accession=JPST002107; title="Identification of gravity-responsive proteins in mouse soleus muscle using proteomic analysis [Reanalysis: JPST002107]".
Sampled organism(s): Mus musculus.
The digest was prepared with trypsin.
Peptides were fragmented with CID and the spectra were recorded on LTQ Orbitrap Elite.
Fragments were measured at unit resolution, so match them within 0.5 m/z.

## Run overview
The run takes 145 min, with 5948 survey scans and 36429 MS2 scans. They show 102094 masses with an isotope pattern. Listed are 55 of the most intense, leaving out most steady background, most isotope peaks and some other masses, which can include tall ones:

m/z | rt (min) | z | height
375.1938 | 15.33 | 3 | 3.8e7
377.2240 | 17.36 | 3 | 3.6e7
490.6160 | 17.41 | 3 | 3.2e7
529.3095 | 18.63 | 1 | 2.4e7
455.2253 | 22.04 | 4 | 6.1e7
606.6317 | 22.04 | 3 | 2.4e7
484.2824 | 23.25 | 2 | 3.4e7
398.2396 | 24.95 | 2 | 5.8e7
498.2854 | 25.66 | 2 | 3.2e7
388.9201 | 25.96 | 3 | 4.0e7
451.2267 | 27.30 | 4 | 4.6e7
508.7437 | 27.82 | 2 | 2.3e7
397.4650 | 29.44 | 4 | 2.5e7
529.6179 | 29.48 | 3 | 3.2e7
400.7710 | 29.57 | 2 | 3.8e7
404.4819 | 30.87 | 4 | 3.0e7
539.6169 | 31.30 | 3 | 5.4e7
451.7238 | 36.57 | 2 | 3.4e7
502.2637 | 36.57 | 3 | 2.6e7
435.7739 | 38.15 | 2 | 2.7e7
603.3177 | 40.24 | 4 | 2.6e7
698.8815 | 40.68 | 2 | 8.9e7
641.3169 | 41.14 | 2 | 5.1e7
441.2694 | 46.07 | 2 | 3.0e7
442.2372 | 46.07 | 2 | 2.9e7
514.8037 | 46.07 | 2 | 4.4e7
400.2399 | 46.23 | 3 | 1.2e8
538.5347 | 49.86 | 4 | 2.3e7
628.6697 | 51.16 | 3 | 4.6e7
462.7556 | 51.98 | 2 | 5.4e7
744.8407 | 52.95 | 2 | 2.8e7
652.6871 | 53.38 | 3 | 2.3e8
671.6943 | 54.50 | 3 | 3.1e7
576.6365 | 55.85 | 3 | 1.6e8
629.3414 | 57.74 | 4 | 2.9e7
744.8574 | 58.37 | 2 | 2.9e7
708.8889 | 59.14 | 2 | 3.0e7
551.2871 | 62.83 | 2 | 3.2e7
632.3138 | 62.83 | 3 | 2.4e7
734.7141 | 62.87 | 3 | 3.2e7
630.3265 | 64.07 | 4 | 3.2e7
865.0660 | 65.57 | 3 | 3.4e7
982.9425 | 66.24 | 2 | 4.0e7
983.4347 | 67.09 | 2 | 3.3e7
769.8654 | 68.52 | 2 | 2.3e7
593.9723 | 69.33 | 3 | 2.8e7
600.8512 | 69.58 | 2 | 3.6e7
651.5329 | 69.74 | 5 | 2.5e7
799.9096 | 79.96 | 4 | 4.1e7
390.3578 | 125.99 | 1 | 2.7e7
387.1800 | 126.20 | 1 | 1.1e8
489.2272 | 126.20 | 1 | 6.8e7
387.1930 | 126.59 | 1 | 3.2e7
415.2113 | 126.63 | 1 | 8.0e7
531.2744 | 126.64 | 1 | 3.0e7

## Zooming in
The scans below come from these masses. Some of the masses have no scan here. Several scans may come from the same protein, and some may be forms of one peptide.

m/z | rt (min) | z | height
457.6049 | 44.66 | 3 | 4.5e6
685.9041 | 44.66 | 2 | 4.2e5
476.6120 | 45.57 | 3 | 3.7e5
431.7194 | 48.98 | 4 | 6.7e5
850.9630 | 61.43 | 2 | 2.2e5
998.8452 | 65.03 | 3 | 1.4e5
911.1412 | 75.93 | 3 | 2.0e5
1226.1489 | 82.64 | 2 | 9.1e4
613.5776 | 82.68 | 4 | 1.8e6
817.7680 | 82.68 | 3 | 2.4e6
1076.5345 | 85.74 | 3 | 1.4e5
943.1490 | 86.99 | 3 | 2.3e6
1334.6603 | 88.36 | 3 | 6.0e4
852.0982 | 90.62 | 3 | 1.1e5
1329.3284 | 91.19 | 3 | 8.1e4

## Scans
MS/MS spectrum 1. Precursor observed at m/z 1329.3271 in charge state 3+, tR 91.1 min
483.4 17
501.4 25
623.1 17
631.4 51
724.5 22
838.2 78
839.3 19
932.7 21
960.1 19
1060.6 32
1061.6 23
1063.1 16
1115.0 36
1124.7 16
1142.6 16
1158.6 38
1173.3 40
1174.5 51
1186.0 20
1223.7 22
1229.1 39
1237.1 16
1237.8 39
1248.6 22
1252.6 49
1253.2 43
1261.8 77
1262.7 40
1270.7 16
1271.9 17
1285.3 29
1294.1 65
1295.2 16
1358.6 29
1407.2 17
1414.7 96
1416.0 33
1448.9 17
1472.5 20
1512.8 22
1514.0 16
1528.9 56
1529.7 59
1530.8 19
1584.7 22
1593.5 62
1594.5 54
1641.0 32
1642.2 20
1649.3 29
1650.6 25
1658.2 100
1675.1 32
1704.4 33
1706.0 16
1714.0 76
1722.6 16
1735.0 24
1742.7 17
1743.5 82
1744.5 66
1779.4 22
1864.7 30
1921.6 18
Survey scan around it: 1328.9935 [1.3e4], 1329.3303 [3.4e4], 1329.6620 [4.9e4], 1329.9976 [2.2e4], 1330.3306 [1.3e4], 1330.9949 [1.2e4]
Interpreted peaks: y4+ = 501.4; y7+ +RC[+57.0215]D = 932.7; y10+ +AEE = 1261.8; y10++ = 631.4; y12++ +AD = 724.5; y16++ = 960.1; y21++ = 1237.8; y22++ +L = 1294.1; y24++ +LQ = 1414.7; y25++ +D = 1472.5; y27++ +KN = 1593.5; y28++ +E = 1658.2; y30+++ +LQ = 1186.0; y31+++ +L = 1223.7; b10+ = 1158.6; b13+ +LQL = 1512.8; b14+ +Q = 1641.0; b30++ = 1743.5; y4-H2O+ = 483.4; y22-H2O++ = 1285.3; y11-H2O+ or y23++ = 1358.6; y27-NH3++ or y27-H2O++ = 1584.7; y28-NH3++ or y28-H2O++ = 1649.3; y10+ iso1 = 1262.7
Potential peptides:
1. MVSLLQEKNDLQLQVQAEQDN[+0.9840]LADAEERC[+57.0215]DQLIK - 0.45
2. MVSLLQEKNDLQLQVQAEQ[+0.9840]DNLADAEERC[+57.0215]DQLIK - 0.25
3. MVSLLQEKNDLQLQ[+0.9840]VQAEQDNLADAEERC[+57.0215]DQLIK - 0.05
4. MVSLLQEKNDLQLQVQ[+0.9840]AEQDNLADAEERC[+57.0215]DQLIK - 0.05

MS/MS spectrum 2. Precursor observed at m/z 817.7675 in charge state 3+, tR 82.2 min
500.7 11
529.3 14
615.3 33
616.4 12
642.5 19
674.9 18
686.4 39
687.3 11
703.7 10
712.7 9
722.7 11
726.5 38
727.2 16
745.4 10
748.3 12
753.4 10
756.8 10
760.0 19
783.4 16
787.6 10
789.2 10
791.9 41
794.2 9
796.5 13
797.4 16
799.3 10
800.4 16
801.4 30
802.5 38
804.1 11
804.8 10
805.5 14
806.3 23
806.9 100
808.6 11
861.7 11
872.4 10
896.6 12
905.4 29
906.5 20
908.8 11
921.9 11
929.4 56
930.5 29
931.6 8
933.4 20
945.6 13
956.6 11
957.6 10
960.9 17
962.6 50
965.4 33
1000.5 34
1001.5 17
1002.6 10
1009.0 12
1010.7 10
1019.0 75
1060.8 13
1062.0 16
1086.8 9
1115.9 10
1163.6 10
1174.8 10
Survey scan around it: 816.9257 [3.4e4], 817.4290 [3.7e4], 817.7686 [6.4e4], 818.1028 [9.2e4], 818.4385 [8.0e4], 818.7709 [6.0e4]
Interpreted peaks: y6+ = 615.3; y7+ +A = 686.4; y8+ +D = 801.4; y9+ +A = 872.4; y10+ +G = 929.4; y11+ +A = 1000.5; y12+ +Y = 1163.6; y14++ +AN = 674.9; y15++ +F = 748.3; y16++ +L = 804.8; y18++ +SN = 905.4; y20++ +LL = 1019.0; b5+ = 529.3; b6+ +L = 642.5; b9+ +SNL = 956.6; b13++ = 726.5; b21++ = 1060.8; y8-H2O+ = 783.4; y6+ iso1 = 616.4; y7+ iso1 = 687.3; y10+ iso1 = 930.5; y11+ iso1 = 1001.5
Potential peptides:
1. SSLKLLSNLFANYAGADAPADKGK - 0.99

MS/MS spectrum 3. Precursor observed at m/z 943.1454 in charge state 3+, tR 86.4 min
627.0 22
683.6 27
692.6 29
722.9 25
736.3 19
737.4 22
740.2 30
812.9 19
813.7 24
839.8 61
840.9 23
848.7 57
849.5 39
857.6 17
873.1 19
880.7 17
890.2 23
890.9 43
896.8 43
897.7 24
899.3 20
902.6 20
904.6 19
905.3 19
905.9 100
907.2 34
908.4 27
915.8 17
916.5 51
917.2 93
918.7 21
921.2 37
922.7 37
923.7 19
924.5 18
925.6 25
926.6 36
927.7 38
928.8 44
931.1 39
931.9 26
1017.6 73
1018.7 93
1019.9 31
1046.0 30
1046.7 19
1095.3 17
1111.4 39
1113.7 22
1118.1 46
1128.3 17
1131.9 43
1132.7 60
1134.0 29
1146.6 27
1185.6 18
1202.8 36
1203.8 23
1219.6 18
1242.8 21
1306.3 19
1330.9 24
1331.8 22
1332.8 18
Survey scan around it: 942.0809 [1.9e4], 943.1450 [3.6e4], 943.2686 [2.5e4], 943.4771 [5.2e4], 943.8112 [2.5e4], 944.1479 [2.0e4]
Interpreted peaks: y7+ = 736.3; y10+ +PAL = 1017.6; y11+ +N[+0.9840] = 1132.7; y14++ +IQA = 722.9; b13++ = 692.6; b15++ +IQ = 812.9; b16++ +A = 848.7; b17++ +N[+0.9840] = 905.9; b20++ +PAL = 1046.7; b21++ +E = 1111.4; b22++ +A = 1146.6; y9-H2O+ = 902.6; b14-H2O++ = 740.2
Potential peptides:
1. DQTPGKGTLEDQIIQAN[+0.9840]PALEAFGNAK - 0.45
2. DQTPGKGTLEDQIIQANPALEAFGNAK isolated at M+1 - 0.15
3. DQ[+0.9840]TPGKGTLEDQIIQANPALEAFGNAK - 0.10
4. DQTPGKGTLEDQIIQ[+0.9840]ANPALEAFGNAK - 0.10

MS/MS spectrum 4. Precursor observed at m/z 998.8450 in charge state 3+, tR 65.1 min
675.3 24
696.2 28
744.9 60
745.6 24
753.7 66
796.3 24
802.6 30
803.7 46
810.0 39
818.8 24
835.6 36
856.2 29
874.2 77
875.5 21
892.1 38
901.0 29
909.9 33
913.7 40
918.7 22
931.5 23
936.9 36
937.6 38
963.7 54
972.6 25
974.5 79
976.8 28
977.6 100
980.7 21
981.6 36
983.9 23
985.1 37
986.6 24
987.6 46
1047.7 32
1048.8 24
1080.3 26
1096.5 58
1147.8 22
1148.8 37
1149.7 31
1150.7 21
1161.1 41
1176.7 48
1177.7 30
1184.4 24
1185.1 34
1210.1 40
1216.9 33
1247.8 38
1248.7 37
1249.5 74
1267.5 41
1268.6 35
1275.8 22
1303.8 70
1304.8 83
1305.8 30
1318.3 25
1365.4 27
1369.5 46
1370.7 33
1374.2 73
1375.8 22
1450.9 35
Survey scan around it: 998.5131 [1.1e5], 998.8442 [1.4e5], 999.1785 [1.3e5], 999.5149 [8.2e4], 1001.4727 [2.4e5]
Interpreted peaks: y6+ = 675.3; y7+ +K = 803.7; y8+ +D = 918.7; y9+ +E = 1047.7; y10+ +E = 1176.7; y11+ +A = 1247.8; y12+ +Q = 1375.8; y14++ +DL = 802.6; y19++ = 1080.3; y20++ +H = 1148.8; y21++ +A = 1184.4; y23+++ +QE = 875.5; y24++ +L = 1369.5; b17++ = 974.5; b19++ +ED = 1096.5; b21++ +KV = 1210.1; b22++ +N = 1267.5; b24++ +TL = 1374.2; b24-H2O++ = 1365.4; y9+ iso1 = 1048.8; y10+ iso1 = 1177.7
Potential peptides:
1. K[+58.0055]ALQEAHQQALDDLQAEEDKVNTLTK - 0.35

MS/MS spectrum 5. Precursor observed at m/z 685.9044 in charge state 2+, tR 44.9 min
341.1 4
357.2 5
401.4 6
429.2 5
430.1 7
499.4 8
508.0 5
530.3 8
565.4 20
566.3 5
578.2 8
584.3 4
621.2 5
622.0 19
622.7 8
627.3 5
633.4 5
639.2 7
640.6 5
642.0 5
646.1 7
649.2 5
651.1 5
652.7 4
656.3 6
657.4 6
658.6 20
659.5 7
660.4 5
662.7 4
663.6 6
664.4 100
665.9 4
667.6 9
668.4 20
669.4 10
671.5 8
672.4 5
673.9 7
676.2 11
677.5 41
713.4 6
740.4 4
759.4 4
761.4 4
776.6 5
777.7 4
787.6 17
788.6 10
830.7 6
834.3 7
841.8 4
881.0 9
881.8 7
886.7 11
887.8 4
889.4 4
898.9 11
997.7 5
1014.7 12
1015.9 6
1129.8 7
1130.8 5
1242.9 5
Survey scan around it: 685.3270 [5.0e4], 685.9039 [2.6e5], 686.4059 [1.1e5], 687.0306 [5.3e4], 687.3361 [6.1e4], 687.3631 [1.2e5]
Interpreted peaks: y3+ +LLR = 401.4; y4+ +E = 530.3; y5+ +K = 658.6; y6+ +E = 787.6; y7+ +V = 886.7; y8+ +Q = 1014.7; y8++ = 508.0; y9+ +D = 1129.8; y9++ = 565.4; y10+ +L = 1242.9; y10++ = 622.0; y5-H2O+ = 640.6; y8-NH3+ = 997.7; y5+ iso1 = 659.5; y6+ iso1 = 788.6; y7+ iso1 = 887.8; y8+ iso1 = 1015.9; y9+ iso1 = 1130.8
Potential peptides:
1. KLDQVEKELLR - 0.99

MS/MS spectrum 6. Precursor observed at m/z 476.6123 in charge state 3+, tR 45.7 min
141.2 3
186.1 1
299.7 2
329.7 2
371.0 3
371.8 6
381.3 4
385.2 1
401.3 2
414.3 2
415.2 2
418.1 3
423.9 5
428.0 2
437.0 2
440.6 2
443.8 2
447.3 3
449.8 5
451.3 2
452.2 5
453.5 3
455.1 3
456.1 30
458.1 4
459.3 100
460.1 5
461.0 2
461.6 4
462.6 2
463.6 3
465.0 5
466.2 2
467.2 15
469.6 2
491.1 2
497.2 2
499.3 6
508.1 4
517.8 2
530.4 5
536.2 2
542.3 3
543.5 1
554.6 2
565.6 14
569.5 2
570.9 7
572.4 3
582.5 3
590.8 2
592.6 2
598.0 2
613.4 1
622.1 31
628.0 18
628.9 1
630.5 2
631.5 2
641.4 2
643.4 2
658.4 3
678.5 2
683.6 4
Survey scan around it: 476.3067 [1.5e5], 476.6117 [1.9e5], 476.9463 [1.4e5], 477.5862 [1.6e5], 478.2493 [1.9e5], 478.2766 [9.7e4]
Against scan 5, the neutral mass is about 57.02 Da heavier. The peaks in common include scan 5's y4+, y5+, y9++ and y10++.
Interpreted peaks: y4+ = 530.4; y5+ +K = 658.4; y9++ = 565.6; y10++ +L = 622.1; b3+ +K[+57.0215]LD = 414.3; b4+ +Q = 542.3; b7++ +VEK = 449.8; b9++ +EL = 570.9
Potential peptides:
1. K[+57.0215]LDQVEKELLR - 0.70
2. [+57.0215]-KLDQVEKELLR - 0.20

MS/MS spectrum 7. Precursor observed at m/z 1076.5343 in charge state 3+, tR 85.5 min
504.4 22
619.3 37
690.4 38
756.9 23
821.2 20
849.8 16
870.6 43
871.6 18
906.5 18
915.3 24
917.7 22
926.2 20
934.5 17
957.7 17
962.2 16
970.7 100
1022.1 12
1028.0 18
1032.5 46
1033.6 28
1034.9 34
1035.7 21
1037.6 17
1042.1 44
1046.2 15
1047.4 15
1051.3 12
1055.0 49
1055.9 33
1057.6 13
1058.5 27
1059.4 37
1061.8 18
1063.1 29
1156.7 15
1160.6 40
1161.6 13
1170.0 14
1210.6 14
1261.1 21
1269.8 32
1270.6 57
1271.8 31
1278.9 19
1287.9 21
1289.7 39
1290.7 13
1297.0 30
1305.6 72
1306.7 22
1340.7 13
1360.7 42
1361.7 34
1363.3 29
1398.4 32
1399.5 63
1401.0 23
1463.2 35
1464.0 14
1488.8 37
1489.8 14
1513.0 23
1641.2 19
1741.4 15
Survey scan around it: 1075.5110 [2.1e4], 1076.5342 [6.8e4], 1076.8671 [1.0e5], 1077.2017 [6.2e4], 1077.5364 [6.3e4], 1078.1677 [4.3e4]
Interpreted peaks: y4+ = 504.4; y5+ +D = 619.3; y6+ +A = 690.4; y8+ +NL = 917.7; y9+ +D = 1032.5; y10+ +Q = 1160.6; y11+ +E = 1289.7; y12+ +A = 1360.7; y13+ +Q = 1488.8; y16++ +LQV = 915.3; y22++ = 1278.9; y24++ +LQ = 1399.5; b13+ = 1513.0; b14++ +Q = 821.2; b15++ +V = 870.6; b16++ +Q = 934.5; b18++ +AE = 1034.9; b22++ = 1269.8; b23++ +A = 1305.6; b25++ +DA = 1398.4; y9+ iso1 = 1033.6; y10+ iso1 = 1161.6; y11+ iso1 = 1290.7; y12+ iso1 = 1361.7; y13+ iso1 = 1489.8
Potential peptides:
1. MVSLLQEKNDLQLQVQAEQDNLADAEER - 0.99

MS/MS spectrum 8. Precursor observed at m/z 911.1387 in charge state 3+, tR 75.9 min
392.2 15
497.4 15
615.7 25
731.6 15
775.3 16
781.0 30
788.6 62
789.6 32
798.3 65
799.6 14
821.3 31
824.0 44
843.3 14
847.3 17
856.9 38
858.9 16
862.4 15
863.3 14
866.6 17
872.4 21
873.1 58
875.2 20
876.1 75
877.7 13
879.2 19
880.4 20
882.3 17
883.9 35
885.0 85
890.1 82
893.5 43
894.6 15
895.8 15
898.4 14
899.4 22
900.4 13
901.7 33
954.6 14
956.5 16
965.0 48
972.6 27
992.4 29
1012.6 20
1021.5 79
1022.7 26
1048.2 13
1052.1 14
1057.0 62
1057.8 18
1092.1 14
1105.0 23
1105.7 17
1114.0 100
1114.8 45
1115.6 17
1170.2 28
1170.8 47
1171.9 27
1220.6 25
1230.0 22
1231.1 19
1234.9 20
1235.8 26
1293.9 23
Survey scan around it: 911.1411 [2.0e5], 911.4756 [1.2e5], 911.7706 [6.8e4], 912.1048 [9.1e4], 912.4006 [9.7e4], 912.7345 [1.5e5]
Interpreted peaks: y6+ = 731.6; y7+ +G = 788.6; y8+ +L = 901.7; y17++ = 965.0; y18++ +L = 1021.5; y19++ +A = 1057.0; y20++ +N = 1114.0; y21++ +L = 1170.8; y21+++ = 781.0; y22+++ +E = 824.0; b3+ +DFE = 392.2; b15++ = 880.4; y9-H2O+ = 954.6; y9+ or b17++ = 972.6; y7+ iso1 = 789.6
Potential peptides:
1. DFELNALNARIEDEQ[+0.9840]ALGSQLQKK - 0.55
2. DFELNALN[+0.9840]ARIEDEQALGSQLQKK - 0.20
3. DFELNALNAR[+0.9840]IEDEQALGSQLQKK - 0.10

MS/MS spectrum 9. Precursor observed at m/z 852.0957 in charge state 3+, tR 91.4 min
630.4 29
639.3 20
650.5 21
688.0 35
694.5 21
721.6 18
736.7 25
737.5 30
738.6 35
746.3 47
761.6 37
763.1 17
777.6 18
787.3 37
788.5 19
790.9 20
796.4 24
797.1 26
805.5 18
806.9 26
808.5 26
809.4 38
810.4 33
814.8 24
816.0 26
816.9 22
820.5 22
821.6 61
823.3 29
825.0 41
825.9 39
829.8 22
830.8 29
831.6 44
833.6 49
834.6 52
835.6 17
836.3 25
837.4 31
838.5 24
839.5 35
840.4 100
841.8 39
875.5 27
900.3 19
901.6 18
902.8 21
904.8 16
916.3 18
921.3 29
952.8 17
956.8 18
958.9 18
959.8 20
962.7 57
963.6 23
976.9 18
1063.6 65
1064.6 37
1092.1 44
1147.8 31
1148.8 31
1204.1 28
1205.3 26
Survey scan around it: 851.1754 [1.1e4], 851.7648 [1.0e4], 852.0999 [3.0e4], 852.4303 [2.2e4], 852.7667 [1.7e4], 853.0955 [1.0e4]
Interpreted peaks: y6+ = 761.6; y7+ +N = 875.5; y8+ +S = 962.7; y9+ +T = 1063.6; b13++ = 797.1; b14++ +S = 840.4; y8+ iso1 = 963.6; y9+ iso1 = 1064.6
Potential peptides:
1. EKSEFK[+58.0055]LELDDVTSNMEQIIK - 0.25
2. EK[+58.0055]SEFKLELDDVTSNMEQIIK - 0.10

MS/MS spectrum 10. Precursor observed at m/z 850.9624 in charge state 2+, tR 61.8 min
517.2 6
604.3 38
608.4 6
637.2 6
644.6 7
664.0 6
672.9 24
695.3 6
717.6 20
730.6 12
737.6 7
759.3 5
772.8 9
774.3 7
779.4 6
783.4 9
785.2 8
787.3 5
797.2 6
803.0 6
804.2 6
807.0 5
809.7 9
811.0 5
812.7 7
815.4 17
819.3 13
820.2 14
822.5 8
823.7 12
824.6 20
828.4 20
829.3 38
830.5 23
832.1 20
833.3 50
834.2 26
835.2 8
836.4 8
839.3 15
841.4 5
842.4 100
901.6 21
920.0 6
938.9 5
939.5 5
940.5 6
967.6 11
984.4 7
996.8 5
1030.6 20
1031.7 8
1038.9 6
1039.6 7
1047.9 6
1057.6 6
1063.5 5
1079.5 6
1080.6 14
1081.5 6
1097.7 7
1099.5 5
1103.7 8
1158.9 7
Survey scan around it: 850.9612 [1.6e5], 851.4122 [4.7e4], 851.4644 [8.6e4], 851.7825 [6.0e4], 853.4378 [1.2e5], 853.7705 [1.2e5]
Interpreted peaks: y4+ = 517.2; y5+ +S = 604.3; y7+ +LI = 830.5; y8+ +A = 901.6; y9+ +E = 1030.6; y11++ +EK[+57.0215] = 672.9; y12++ +D = 730.6; b8+ = 984.4; b9+ +I = 1097.7; b6-NH3+ = 783.4; b8-NH3+ = 967.6; b9-H2O+ = 1079.5; b9-NH3+ = 1080.6; precursor-H2O++ = 842.4; y9+ iso1 = 1031.7; b9-NH3+ iso1 = 1081.5
Potential peptides:
1. QLDEK[+57.0215]EALISQLTR - 0.55
2. QLDE[+57.0215]KEALISQLTR - 0.10

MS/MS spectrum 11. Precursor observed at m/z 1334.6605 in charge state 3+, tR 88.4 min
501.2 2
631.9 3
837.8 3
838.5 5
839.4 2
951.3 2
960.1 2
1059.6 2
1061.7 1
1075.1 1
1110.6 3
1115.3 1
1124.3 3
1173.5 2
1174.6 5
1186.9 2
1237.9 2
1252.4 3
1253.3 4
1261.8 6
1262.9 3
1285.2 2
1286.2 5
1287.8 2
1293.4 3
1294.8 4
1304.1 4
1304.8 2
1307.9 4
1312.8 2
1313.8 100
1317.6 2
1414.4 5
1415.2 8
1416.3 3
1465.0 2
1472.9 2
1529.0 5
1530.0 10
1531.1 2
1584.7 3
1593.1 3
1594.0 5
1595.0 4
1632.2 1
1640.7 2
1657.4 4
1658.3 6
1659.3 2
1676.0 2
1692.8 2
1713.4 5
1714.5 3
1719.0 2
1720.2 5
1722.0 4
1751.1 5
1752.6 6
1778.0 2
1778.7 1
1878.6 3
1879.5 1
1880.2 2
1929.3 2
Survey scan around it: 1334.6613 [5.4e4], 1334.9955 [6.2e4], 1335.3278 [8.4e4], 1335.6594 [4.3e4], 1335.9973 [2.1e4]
Interpreted peaks: y10+ = 1261.8; y24++ = 1414.4; y27++ +KND = 1593.1; y28++ +E = 1657.4; b10+ = 1174.6; b11+ +L = 1287.8; b30++ = 1751.1; y10+ iso1 = 1262.9
Potential peptides:
1. M[+15.9949]VSLLQEKNDLQLQVQAEQDNLADAEERC[+57.0215]DQLIK isolated at M+1 - 0.55
2. M[+15.9949]VSLLQEKNDLQLQVQAEQDN[+0.9840]LADAEERC[+57.0215]DQLIK - 0.15

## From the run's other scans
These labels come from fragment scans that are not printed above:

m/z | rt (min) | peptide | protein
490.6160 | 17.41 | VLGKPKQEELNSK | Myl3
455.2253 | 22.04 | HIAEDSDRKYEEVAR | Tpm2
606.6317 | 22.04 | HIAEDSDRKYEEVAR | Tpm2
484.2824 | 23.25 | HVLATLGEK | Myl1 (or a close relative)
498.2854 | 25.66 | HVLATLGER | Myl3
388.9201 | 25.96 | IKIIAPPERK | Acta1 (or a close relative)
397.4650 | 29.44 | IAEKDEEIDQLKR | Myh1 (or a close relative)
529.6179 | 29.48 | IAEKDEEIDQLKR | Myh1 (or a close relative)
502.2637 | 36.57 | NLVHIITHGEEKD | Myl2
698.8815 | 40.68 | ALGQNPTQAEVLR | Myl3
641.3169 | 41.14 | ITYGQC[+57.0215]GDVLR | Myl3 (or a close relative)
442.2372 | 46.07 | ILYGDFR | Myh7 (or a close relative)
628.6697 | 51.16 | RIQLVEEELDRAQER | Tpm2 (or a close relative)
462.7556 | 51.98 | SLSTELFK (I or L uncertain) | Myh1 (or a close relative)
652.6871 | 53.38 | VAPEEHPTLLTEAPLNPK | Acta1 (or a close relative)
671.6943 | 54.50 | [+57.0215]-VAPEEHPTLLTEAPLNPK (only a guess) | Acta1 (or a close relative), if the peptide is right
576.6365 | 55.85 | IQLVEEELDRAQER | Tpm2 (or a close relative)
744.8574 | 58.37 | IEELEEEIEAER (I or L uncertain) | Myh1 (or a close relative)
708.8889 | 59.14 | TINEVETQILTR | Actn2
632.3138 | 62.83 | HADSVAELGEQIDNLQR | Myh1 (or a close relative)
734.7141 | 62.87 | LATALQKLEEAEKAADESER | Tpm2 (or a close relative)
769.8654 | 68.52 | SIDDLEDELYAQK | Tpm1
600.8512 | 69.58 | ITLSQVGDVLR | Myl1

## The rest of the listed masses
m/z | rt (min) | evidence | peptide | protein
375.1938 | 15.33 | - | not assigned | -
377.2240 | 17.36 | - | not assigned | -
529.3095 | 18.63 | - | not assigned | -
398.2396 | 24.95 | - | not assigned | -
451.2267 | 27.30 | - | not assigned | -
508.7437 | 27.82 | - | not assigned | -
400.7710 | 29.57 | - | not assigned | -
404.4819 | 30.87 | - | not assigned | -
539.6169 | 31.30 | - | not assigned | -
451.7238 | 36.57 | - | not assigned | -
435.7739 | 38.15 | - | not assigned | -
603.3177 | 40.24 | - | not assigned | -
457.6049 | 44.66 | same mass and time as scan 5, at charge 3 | KLDQVEKELLR | Atp5po
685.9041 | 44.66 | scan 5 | KLDQVEKELLR | Atp5po
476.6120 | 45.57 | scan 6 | K[+57.0215]LDQVEKELLR (site uncertain) | Atp5po
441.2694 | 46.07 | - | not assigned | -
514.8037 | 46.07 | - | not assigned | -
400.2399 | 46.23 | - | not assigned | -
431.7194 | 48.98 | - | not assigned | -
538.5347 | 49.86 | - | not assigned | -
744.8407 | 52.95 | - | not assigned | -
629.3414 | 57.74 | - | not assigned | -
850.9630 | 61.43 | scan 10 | QLDEK[+57.0215]EALISQLTR (uncertain) | Myh7, if the peptide is right
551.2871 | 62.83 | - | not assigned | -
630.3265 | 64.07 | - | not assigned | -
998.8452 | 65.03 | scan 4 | K[+58.0055]ALQEAHQQALDDLQAEEDKVNTLTK (only a guess) | Myh7 (or a close relative), if the peptide is right
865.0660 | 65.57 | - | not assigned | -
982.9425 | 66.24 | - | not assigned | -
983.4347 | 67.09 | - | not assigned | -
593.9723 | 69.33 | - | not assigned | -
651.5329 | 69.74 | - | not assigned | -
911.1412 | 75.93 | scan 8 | DFELNALNARIEDEQ[+0.9840]ALGSQLQKK (site uncertain) | Myh7
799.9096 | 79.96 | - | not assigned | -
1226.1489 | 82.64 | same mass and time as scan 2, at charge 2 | SSLKLLSNLFANYAGADAPADKGK | Myh7
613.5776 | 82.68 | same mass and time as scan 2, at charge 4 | SSLKLLSNLFANYAGADAPADKGK | Myh7
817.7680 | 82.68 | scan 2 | SSLKLLSNLFANYAGADAPADKGK | Myh7
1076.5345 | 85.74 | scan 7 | MVSLLQEKNDLQLQVQAEQDNLADAEER | Myh7
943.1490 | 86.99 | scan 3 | DQTPGKGTLEDQIIQAN[+0.9840]PALEAFGNAK (only a guess) | Myh7, if the peptide is right
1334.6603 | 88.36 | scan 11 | M[+15.9949]VSLLQEKNDLQLQVQAEQDNLADAEERC[+57.0215]DQLIK isolated at M+1 (uncertain) | Myh7, if the peptide is right
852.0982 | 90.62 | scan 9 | EKSEFK[+58.0055]LELDDVTSNMEQIIK (only a guess) | Myh7 (or a close relative), if the peptide is right
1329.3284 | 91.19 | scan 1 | MVSLLQEKNDLQLQVQAEQDN[+0.9840]LADAEERC[+57.0215]DQLIK (only a guess) | Myh7, if the peptide is right
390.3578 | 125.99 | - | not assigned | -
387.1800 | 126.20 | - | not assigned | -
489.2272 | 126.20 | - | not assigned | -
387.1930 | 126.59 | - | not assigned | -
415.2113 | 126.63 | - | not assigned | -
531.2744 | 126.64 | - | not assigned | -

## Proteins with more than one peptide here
- Scans 2, 7 and 8: 3 peptides of Myosin-7 (Myh7, Q91Z83). These scans cover residues 612-635, 877-904 and 1084-1107 of its 1935 residues. Scans 1, 3, 4, 9, 10 and 11 may belong here too.